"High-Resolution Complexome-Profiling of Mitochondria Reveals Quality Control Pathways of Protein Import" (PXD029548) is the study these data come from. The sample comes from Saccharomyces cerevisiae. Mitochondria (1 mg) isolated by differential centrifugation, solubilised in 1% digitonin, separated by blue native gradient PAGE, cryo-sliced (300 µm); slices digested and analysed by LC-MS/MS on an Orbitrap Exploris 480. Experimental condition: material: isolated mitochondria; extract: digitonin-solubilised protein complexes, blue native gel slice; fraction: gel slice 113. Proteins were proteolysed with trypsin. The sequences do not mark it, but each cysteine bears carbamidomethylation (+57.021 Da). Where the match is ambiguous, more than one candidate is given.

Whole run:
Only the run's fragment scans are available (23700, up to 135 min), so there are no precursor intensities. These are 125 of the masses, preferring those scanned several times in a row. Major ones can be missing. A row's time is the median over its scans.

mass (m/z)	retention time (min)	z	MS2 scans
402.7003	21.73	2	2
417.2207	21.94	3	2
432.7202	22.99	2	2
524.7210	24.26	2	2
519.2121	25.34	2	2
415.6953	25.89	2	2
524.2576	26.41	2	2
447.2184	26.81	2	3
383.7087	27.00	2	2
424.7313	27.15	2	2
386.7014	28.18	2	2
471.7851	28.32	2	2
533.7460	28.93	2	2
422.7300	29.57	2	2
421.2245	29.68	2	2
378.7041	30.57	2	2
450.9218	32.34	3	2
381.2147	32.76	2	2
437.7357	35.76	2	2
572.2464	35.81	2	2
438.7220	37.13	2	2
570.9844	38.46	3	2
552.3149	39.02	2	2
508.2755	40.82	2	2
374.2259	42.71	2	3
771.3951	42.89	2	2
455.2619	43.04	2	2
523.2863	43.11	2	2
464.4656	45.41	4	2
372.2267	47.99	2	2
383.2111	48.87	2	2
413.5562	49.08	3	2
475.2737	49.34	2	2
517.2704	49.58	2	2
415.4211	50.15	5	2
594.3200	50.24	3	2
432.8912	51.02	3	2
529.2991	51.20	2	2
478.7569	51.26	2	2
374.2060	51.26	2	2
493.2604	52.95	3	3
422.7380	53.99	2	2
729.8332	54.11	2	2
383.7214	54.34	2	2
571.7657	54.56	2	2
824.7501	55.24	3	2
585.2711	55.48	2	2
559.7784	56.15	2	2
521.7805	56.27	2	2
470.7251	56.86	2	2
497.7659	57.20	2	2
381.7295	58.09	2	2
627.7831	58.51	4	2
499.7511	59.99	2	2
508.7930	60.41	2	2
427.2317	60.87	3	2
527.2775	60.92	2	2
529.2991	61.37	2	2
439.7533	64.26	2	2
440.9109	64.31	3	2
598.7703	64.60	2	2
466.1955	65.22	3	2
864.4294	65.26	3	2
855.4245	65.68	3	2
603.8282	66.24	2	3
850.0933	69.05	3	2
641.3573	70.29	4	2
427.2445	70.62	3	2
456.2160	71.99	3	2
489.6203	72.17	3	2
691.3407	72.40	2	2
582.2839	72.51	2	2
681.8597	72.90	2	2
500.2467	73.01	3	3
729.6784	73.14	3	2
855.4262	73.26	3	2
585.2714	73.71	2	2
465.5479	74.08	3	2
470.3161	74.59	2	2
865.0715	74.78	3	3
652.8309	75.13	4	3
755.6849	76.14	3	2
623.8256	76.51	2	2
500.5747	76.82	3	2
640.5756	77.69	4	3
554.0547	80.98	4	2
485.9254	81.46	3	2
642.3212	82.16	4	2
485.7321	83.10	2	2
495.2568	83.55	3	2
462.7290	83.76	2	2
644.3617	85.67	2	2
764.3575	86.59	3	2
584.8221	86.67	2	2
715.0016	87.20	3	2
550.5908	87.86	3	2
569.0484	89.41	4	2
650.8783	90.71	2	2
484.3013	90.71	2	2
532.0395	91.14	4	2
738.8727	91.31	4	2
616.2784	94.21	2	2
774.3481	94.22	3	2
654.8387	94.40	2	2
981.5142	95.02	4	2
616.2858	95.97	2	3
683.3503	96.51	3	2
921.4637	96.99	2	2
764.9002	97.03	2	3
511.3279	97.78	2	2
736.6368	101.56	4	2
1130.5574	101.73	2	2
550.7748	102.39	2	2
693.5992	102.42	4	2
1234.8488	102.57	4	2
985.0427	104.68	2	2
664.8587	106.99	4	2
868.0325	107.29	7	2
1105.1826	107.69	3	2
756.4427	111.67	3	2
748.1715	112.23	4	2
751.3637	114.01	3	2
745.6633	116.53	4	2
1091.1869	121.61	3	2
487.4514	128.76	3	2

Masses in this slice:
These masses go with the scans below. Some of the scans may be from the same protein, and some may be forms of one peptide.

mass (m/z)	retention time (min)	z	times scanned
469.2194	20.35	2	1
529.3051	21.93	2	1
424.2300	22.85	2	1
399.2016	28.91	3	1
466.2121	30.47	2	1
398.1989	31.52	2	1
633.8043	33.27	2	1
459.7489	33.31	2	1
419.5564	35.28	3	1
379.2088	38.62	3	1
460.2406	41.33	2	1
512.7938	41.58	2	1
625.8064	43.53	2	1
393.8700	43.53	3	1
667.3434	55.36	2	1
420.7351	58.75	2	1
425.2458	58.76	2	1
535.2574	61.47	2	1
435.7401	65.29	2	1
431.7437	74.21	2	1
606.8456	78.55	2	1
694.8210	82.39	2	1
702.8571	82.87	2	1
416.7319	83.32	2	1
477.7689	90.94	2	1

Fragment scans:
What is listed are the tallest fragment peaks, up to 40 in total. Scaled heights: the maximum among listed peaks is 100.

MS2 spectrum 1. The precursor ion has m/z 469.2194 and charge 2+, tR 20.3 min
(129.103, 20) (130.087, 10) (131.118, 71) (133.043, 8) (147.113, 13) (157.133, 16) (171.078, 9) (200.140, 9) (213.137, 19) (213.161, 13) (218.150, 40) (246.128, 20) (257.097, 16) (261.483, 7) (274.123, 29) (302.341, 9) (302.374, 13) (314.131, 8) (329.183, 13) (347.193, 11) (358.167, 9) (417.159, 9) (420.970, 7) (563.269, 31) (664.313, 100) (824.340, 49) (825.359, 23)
Match: LCTSEEAK 0.99
From: Sorting assembly machinery 37 kDa subunit (SAM37, P50110)
Fragment ions:
147.11: y1+
218.15: y2+
347.19: y3+
563.27: y5+
664.31: y6+
824.34: y7+
274.12: b2+
129.10: y1-H2O+
130.09: y1-NH3+
200.14: y2-H2O+
329.18: y3-H2O+
246.13: a2+
133.04: Imm-C(cam)

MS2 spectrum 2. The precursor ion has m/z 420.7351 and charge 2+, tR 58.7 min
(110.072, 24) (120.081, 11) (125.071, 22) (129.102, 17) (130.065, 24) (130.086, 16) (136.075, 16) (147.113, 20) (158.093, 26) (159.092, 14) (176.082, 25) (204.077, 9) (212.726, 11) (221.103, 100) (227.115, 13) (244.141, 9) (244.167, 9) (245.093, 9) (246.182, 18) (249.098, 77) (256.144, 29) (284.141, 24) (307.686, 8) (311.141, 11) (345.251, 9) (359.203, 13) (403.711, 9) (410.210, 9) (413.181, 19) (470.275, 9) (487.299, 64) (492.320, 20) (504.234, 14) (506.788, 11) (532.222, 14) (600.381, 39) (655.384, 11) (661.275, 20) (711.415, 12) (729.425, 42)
Match: NAYFVVK 0.99
From: Glutamyl-tRNA(Gln) amidotransferase subunit F, mitochondrial (GTF1, P53260)
Fragment ions:
147.11: y1+
246.18: y2+
345.25: y3+
492.32: y4+
655.38: y5+
129.10: y1-H2O+
130.09: y1-NH3+
158.09: a2+
120.08: Imm-F
136.08: Imm-Y

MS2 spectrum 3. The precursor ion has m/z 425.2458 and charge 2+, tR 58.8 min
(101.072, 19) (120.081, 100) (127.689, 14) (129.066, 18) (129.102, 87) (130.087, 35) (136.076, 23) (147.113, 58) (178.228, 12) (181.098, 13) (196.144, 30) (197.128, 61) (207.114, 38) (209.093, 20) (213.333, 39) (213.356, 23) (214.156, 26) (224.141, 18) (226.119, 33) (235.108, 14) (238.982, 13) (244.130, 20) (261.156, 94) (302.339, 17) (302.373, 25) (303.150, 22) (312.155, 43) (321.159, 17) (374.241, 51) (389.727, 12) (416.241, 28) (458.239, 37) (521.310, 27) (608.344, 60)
Match: QLSFINK 0.99
From: Glutamyl-tRNA(Gln) amidotransferase subunit F, mitochondrial (GTF1, P53260)
Fragment ions:
147.11: y1+
261.16: y2+
374.24: y3+
521.31: y4+
608.34: y5+
129.10: y1-H2O+
130.09: y1-NH3+
244.13: y2-NH3+
224.14: b2-H2O+
312.16: b3-NH3+
458.24: b4-H2O+
101.07: a1+
214.16: a2+
416.24: p-H2O++
207.11: internal-SF-CO
235.11: internal-SF
120.08: Imm-F

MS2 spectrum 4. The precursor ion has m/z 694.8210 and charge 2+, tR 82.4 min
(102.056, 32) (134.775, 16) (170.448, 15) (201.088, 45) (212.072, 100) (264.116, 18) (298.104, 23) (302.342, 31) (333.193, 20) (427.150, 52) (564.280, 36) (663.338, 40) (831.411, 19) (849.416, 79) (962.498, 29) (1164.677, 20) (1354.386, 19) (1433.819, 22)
Match: (pyro)-QDAELGEVSGSWK 0.99
From: Glutamyl-tRNA(Gln) amidotransferase subunit F, mitochondrial (GTF1, P53260)
Fragment ions:
333.19: y2+
564.28: y5+
663.34: y6+
849.42: y8+
962.50: y9+
298.10: b3+
427.15: b4+
831.41: y8-H2O+
201.09: internal-AE
102.06: Imm-E

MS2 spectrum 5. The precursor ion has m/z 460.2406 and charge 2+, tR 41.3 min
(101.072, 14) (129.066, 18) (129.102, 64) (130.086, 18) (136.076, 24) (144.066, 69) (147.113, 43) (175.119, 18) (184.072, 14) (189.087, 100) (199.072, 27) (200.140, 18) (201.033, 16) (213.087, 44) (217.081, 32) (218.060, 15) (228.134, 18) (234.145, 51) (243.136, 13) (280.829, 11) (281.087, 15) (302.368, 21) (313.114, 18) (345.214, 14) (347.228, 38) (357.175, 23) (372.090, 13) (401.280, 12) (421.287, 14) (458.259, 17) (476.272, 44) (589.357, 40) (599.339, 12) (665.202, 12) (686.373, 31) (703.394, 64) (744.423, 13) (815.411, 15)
Match: DTNIELSK 0.99
From: Putative COX1/OXI3 intron 1 protein (AI1, P03875)
Fragment ions:
147.11: y1+
234.15: y2+
347.23: y3+
476.27: y4+
589.36: y5+
703.39: y6+
217.08: b2+
129.10: y1-H2O+
130.09: y1-NH3+
458.26: y4-H2O+
686.37: y6-NH3+
199.07: b2-H2O+
313.11: b3-H2O+
189.09: a2+
200.14: internal-NI-CO
228.13: internal-NI
243.14: internal-IE
357.18: internal-NIE

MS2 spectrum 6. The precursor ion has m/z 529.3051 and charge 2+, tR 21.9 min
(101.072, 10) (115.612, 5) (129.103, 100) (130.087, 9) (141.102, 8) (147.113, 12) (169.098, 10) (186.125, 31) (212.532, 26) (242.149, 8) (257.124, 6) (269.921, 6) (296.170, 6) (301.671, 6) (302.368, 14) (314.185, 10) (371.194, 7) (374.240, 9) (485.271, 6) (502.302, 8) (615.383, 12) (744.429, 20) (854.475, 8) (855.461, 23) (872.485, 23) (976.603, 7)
Match: GKQELQQVK 0.99
From: Sorting assembly machinery 37 kDa subunit (SAM37, P50110)
Fragment ions:
147.11: y1+
374.24: y3+
502.30: y4+
615.38: y5+
744.43: y6+
872.49: y7+
186.13: b2+
314.19: b3+
129.10: y1-H2O+
130.09: y1-NH3+
485.27: y4-NH3+
854.48: y7-H2O+
855.46: y7-NH3+
169.10: b2-NH3+
296.17: b3-H2O+
257.12: internal-QQ
371.19: internal-QEL
101.07: Imm-Q

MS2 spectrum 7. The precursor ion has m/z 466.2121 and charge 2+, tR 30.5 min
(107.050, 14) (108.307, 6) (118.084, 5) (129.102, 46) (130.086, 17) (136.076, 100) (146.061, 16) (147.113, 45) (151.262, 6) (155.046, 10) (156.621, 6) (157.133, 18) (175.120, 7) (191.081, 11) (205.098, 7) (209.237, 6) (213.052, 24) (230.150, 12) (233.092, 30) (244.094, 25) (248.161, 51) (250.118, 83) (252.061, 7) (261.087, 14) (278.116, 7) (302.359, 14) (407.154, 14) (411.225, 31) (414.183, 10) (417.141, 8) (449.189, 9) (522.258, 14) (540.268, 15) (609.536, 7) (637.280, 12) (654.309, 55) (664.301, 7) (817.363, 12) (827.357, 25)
Match: NYNEYTK 0.99
From: Sorting assembly machinery 37 kDa subunit (SAM37, P50110)
Fragment ions:
147.11: y1+
248.16: y2+
411.23: y3+
540.27: y4+
654.31: y5+
278.12: b2+
129.10: y1-H2O+
130.09: y1-NH3+
230.15: y2-H2O+
522.26: y4-H2O+
637.28: y5-NH3+
261.09: b2-NH3+
250.12: a2+
244.09: internal-NE
407.15: internal-YNE
136.08: Imm-Y

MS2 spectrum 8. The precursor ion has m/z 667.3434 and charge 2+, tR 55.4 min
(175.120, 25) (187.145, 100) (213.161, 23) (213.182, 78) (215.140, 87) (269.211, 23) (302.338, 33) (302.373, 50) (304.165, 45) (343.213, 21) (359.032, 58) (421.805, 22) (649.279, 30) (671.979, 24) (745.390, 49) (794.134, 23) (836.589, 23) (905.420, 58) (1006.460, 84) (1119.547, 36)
Match: TLITCATETPAR 0.99
From: Putative COX1/OXI3 intron 1 protein (AI1, P03875)
Fragment ions:
175.12: y1+
343.21: y3+
745.39: y7+
905.42: y8+
1006.46: y9+
1119.55: y10+
215.14: b2+
187.15: a2+

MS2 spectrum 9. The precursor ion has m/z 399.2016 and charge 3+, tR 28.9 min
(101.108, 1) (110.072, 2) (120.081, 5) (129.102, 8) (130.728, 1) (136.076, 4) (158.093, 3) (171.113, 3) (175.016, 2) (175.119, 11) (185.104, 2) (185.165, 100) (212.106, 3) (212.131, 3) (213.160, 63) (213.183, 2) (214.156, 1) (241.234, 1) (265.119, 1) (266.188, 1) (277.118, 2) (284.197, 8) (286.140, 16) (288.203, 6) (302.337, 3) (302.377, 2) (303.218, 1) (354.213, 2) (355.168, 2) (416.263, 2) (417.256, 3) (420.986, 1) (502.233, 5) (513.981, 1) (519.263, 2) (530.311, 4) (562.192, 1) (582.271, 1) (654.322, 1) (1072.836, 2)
Match: KFENM(ox)NQIR 0.90
From: Glutamyl-tRNA(Gln) amidotransferase subunit F, mitochondrial (GTF1, P53260)
Fragment ions:
175.12: y1+
288.20: y2+
416.26: y3+
530.31: y4+
519.26: b4+
158.09: y1-NH3+
502.23: b4-NH3+
101.11: a1+
120.08: Imm-F

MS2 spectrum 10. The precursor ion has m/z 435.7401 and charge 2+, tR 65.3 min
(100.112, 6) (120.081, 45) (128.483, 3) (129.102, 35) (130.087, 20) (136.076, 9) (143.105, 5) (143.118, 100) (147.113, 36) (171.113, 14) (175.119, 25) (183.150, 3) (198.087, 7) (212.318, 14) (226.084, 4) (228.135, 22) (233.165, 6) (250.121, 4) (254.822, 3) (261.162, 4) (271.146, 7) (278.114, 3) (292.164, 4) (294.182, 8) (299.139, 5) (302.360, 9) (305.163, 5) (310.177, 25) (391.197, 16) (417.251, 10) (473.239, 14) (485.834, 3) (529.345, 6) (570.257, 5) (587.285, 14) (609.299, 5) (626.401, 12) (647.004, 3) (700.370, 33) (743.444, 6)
Match: GILNYYK 0.99
From: Putative COX1/OXI3 intron 1 protein (AI1, P03875)
Fragment ions:
147.11: y1+
310.18: y2+
473.24: y3+
587.29: y4+
700.37: y5+
171.11: b2+
129.10: y1-H2O+
130.09: y1-NH3+
292.16: y2-H2O+
570.26: y4-NH3+
143.12: a2+
228.14: internal-LN
250.12: internal-NY-CO
278.11: internal-NY
391.20: internal-LNY
136.08: Imm-Y

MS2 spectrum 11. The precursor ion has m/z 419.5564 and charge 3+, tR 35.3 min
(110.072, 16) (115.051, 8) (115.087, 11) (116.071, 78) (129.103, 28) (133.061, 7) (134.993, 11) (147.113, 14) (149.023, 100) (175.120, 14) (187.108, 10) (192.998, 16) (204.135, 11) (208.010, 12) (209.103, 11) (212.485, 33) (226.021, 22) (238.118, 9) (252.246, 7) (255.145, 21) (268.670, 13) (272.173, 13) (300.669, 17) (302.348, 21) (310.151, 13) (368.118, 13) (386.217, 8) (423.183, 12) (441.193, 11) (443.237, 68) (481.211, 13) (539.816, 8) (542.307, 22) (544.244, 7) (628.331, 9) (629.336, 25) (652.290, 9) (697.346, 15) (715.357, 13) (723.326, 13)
Match: GGM(ox)RPLSVGNPR 0.99
From: Putative COX1/OXI3 intron 1 protein (AI1, P03875)
Fragment ions:
175.12: y1+
272.17: y2+
386.22: y3+
443.24: y4+
542.31: y5+
629.34: y6+
115.05: b2+
628.33: b6+
715.36: b7+
255.15: y2-NH3+
697.35: b7-H2O+
Likely also present: AHTMPNAP (2+, m/z 419.70): y1+ 116.07, y2+ 187.11, b2+ 209.10, b3+ 310.15, b4+ 441.19, b6+ 652.29, b7+ 723.33

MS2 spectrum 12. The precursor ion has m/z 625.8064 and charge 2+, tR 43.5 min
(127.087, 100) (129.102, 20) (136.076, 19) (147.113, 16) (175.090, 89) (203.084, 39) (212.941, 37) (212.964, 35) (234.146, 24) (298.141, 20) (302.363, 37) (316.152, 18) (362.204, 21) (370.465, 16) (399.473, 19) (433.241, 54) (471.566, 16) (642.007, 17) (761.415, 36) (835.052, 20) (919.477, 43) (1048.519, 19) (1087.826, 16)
Match: AMESASQLAQSK 0.99
From: Sorting assembly machinery 37 kDa subunit (SAM37, P50110)
Fragment ions:
147.11: y1+
234.15: y2+
362.20: y3+
433.24: y4+
761.42: y7+
919.48: y9+
1048.52: y10+
203.08: b2+
129.10: y1-H2O+
175.09: a2+

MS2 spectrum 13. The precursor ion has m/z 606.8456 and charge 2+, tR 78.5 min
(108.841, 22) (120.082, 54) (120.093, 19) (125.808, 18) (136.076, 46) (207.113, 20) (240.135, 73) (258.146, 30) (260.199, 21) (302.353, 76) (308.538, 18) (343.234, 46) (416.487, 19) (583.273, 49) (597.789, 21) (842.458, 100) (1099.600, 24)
Match: LSGLPLEGADIK 0.90
From: Glutamyl-tRNA(Gln) amidotransferase subunit F, mitochondrial (GTF1, P53260)
Fragment ions:
260.20: y2+
842.46: y8+
1099.60: y11+
258.15: b3+
240.14: b3-H2O+
583.27: internal-PLEGAD

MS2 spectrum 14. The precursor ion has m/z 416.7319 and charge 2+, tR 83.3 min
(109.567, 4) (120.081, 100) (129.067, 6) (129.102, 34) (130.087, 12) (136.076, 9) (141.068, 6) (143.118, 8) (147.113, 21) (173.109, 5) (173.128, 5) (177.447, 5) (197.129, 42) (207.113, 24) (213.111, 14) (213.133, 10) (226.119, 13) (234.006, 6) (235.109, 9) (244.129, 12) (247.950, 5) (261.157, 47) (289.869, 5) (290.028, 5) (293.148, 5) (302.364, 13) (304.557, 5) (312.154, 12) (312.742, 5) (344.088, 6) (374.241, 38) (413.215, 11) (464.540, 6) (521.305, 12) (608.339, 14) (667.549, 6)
Compared with scan 3, the neutral mass is about 17.03 Da lighter. Shared peaks include that scan's y1+, y2+, y3+, y4+ and y5+.
Match: (pyro)-QLSFINK 0.99
From: Glutamyl-tRNA(Gln) amidotransferase subunit F, mitochondrial (GTF1, P53260)
Fragment ions:
147.11: y1+
261.16: y2+
374.24: y3+
521.31: y4+
608.34: y5+
312.15: b3+
129.10: y1-H2O+
130.09: y1-NH3+
244.13: y2-NH3+
207.11: b2-H2O+
197.13: a2+
235.11: internal-SF
120.08: Imm-F

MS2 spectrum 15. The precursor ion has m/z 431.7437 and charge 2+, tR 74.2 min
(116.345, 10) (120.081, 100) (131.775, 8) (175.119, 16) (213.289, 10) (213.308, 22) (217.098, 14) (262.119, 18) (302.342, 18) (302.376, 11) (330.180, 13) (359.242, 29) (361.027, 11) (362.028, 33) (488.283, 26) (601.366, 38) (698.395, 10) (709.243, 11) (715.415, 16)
Match: FNIEALR 0.99
From: Nucleoporin NUP170 (NUP170, P38181)
Fragment ions:
175.12: y1+
359.24: y3+
488.28: y4+
601.37: y5+
715.42: y6+
262.12: b2+
698.40: y6-NH3+
120.08: Imm-F

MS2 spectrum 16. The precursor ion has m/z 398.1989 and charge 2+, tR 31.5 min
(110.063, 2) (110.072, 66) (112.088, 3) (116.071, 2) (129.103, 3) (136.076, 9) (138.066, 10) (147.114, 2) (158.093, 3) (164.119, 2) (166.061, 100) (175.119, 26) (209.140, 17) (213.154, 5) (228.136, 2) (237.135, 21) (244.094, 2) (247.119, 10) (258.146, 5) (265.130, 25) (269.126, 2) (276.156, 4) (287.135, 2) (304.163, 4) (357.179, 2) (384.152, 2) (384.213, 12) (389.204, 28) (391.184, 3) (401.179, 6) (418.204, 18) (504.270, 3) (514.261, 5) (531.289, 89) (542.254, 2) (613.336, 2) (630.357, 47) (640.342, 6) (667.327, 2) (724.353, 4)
Match: AGYIDEK 0.90
From: Putative COX1/OXI3 intron 1 protein (AI1, P03875)
Fragment ions:
147.11: y1+
276.16: y2+
391.18: y3+
504.27: y4+
667.33: y5+
724.35: y6+
129.10: y1-H2O+
258.15: y2-H2O+
136.08: Imm-Y

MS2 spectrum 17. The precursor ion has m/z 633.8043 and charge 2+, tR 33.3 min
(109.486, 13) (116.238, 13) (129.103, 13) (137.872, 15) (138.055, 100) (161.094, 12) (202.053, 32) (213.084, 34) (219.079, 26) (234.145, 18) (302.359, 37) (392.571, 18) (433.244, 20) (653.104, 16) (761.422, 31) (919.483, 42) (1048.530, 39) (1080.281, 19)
Relative to scan 12, the neutral mass is about 16.00 Da heavier. The peaks in common include scan 12's y2+, y4+, y7+, y9+ and y10+. Shifted by that mass: scan 12's b2+ to 219.08.
Match: AM(ox)ESASQLAQSK 0.90
From: Sorting assembly machinery 37 kDa subunit (SAM37, P50110)
Fragment ions:
234.15: y2+
433.24: y4+
761.42: y7+
919.48: y9+
1048.53: y10+
219.08: b2+
129.10: y1-H2O+

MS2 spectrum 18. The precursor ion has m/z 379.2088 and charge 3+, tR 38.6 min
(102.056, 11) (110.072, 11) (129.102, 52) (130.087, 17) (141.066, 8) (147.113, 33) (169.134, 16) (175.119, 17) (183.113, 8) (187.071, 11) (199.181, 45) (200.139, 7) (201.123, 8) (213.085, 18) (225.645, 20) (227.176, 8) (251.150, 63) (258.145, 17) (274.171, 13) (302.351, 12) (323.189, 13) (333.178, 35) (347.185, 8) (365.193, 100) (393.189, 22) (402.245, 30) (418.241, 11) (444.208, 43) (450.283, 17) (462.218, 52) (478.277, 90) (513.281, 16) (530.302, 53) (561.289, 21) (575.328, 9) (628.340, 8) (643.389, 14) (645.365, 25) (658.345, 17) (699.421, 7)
Match: LHNIPVEGEK 0.99
From: Glutamyl-tRNA(Gln) amidotransferase subunit F, mitochondrial (GTF1, P53260)
Fragment ions:
147.11: y1+
333.18: y3+
462.22: y4+
561.29: y5+
658.35: y6+
251.15: b2+
365.19: b3+
478.28: b4+
575.33: b5+
129.10: y1-H2O+
130.09: y1-NH3+
258.15: y2-H2O+
444.21: y4-H2O+
347.19: b3-H2O+
450.28: a4+
187.07: internal-EG
102.06: Imm-E
110.07: Imm-H

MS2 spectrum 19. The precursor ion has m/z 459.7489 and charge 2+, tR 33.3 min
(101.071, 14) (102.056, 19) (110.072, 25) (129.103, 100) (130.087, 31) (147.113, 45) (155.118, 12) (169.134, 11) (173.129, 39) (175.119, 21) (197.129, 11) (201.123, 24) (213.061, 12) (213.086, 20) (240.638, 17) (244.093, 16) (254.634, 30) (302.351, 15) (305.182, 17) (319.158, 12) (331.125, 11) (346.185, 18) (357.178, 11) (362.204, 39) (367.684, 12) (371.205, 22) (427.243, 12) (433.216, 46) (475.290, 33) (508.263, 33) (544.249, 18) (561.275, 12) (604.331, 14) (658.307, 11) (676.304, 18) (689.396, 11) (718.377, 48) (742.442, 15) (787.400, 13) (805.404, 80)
Match: LSNELGTGK 0.99
From: Putative COX1/OXI3 intron 1 protein (AI1, P03875)
Fragment ions:
147.11: y1+
305.18: y3+
362.20: y4+
475.29: y5+
604.33: y6+
718.38: y7+
805.40: y8+
201.12: b2+
129.10: y1-H2O+
130.09: y1-NH3+
787.40: y8-H2O+
173.13: a2+
331.13: internal-SNE
357.18: internal-NEL
102.06: Imm-E
Likely also present: LKAELM(ox)DQSGNR (3+, m/z 459.90): y1+ 175.12, y3+ 346.19, y4+ 433.22, y5+ 561.28, y6+ 676.30

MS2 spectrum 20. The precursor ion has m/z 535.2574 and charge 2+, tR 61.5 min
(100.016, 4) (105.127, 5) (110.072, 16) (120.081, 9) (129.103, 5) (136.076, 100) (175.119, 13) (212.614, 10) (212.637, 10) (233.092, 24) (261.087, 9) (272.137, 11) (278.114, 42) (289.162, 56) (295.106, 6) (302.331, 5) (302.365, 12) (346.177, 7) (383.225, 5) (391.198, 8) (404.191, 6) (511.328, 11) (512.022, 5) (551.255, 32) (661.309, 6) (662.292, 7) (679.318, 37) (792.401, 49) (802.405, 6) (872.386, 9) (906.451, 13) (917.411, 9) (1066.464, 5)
Match: YNLQFDNR 0.99
From: Sorting assembly machinery 37 kDa subunit (SAM37, P50110)
Fragment ions:
175.12: y1+
289.16: y2+
404.19: y3+
551.26: y4+
679.32: y5+
792.40: y6+
906.45: y7+
278.11: b2+
391.20: b3+
272.14: y2-NH3+
661.31: y5-H2O+
662.29: y5-NH3+
261.09: b2-NH3+
120.08: Imm-F
136.08: Imm-Y

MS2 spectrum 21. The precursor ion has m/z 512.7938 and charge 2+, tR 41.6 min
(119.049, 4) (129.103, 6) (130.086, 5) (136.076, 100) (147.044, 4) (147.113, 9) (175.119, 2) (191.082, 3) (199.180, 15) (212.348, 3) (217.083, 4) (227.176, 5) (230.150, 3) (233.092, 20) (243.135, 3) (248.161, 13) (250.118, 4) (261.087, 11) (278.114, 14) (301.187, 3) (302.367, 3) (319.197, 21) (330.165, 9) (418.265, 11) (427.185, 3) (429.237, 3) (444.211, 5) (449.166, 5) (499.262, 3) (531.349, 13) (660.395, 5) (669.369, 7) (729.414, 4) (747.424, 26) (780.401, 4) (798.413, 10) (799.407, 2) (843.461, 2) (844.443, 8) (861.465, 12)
Match: LLEGISHQK 0.99
From: Glutamyl-tRNA(Gln) amidotransferase subunit F, mitochondrial (GTF1, P53260)
Fragment ions:
147.11: y1+
499.26: y4+
669.37: y6+
798.41: y7+
227.18: b2+
129.10: y1-H2O+
130.09: y1-NH3+
780.40: y7-H2O+
199.18: a2+
Likely also present: YNSELVATK (2+, m/z 512.77): y2+ 248.16, b2+ 278.11, y3+ 319.20, y4+ 418.27, y5+ 531.35, y6+ 660.40, y7+ 747.42, y8+ 861.47

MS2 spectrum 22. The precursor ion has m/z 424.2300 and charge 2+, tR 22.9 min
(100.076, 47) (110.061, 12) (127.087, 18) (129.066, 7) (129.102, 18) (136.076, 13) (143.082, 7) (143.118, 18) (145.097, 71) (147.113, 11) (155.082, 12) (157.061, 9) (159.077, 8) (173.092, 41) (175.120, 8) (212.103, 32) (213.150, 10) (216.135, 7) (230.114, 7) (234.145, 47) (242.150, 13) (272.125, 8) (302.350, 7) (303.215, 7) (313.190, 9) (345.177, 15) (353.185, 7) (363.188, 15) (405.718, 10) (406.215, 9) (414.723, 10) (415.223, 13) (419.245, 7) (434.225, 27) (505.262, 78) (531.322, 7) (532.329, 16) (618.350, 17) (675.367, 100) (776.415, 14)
Match: ATGLAAESK 0.99
From: Glutamyl-tRNA(Gln) amidotransferase subunit F, mitochondrial (GTF1, P53260)
Fragment ions:
147.11: y1+
234.15: y2+
363.19: y3+
434.23: y4+
505.26: y5+
618.35: y6+
675.37: y7+
776.42: y8+
173.09: b2+
230.11: b3+
129.10: y1-H2O+
216.14: y2-H2O+
345.18: y3-H2O+
155.08: b2-H2O+
212.10: b3-H2O+
145.10: a2+
415.22: p-H2O++
143.08: internal-AA
159.08: internal-TG
242.15: internal-GLA
272.13: internal-AAE
313.19: internal-GLAA

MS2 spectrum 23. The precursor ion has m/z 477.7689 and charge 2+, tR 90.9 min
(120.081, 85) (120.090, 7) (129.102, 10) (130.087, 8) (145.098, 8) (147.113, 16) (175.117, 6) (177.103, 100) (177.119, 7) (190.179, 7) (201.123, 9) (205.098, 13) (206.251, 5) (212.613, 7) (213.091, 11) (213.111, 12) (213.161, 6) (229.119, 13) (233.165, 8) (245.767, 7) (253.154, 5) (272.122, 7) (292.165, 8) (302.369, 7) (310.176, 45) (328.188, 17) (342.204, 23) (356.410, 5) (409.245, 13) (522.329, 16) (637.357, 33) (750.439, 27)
Match: GFIDLVYK 0.99
From: Putative COX1/OXI3 intron 1 protein (AI1, P03875)
Fragment ions:
147.11: y1+
310.18: y2+
409.25: y3+
522.33: y4+
637.36: y5+
750.44: y6+
205.10: b2+
129.10: y1-H2O+
130.09: y1-NH3+
292.17: y2-H2O+
253.15: y4-NH3++
177.10: a2+
201.12: internal-ID-CO
213.16: internal-LV
229.12: internal-ID
328.19: internal-DLV
342.20: internal-IDL
120.08: Imm-F

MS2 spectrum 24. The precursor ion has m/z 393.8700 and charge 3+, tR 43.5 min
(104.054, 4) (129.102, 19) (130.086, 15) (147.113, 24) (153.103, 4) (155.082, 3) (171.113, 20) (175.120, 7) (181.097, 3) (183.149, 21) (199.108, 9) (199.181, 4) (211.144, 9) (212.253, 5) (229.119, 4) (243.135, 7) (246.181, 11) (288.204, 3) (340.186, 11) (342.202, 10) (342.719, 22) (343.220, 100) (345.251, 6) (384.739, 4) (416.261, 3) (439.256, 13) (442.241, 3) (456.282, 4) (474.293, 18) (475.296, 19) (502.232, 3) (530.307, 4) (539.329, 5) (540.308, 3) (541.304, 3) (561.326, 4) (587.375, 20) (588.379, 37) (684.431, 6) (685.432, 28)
Match: none found

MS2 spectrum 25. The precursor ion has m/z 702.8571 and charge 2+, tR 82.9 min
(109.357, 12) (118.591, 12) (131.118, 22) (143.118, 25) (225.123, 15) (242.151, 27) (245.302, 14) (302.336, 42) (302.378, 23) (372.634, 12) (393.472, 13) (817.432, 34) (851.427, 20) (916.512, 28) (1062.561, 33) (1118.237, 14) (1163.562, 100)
Match: LQSCVSNWLAAR 0.90
From: Sorting assembly machinery 37 kDa subunit (SAM37, P50110)
Fragment ions:
817.43: y7+
916.51: y8+
1163.56: y10+
242.15: b2+
225.12: b2-NH3+

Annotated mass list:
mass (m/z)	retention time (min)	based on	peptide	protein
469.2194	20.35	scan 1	LCTSEEAK	SAM37
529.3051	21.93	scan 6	GKQELQQVK	SAM37
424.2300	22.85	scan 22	ATGLAAESK	GTF1
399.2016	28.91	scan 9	KFENM(ox)NQIR	GTF1
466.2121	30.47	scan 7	NYNEYTK	SAM37
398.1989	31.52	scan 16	AGYIDEK	AI1
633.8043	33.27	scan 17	AM(ox)ESASQLAQSK	SAM37
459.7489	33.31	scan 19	LSNELGTGK	AI1
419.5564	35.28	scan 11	GGM(ox)RPLSVGNPR	AI1
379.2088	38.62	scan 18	LHNIPVEGEK	GTF1
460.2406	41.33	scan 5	DTNIELSK	AI1
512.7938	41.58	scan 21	LLEGISHQK	GTF1
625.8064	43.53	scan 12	AMESASQLAQSK	SAM37
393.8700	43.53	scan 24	unknown	-
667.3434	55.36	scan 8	TLITCATETPAR	AI1
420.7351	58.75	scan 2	NAYFVVK	GTF1
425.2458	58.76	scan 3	QLSFINK	GTF1
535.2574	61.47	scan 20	YNLQFDNR	SAM37
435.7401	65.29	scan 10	GILNYYK	AI1
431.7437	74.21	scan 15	FNIEALR	NUP170
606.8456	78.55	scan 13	LSGLPLEGADIK	GTF1
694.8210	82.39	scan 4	(pyro)-QDAELGEVSGSWK	GTF1
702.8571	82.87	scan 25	LQSCVSNWLAAR	SAM37
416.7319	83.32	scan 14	(pyro)-QLSFINK	GTF1
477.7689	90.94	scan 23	GFIDLVYK	AI1

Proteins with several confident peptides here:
- Scans 1, 6, 7, 12, 17, 20 and 25: 6 peptides of Sorting assembly machinery 37 kDa subunit (SAM37, P50110). These scans cover residues 31-38, 136-142, 189-200 and 212-240 of its 327 residues.
- Scans 2, 3, 4, 9, 13, 14, 18, 21 and 22: 8 peptides of Glutamyl-tRNA(Gln) amidotransferase subunit F, mitochondrial (GTF1, P53260). These scans cover residues 35-43, 80-91, 100-116 and 138-175 of its 183 residues.
- Scans 5, 8, 10, 11, 16, 19 and 23: 7 peptides of Putative COX1/OXI3 intron 1 protein (AI1, P03875). These scans cover residues 218-225, 296-304, 320-331, 410-417, 421-427, 560-571 and 659-665 of its 834 residues.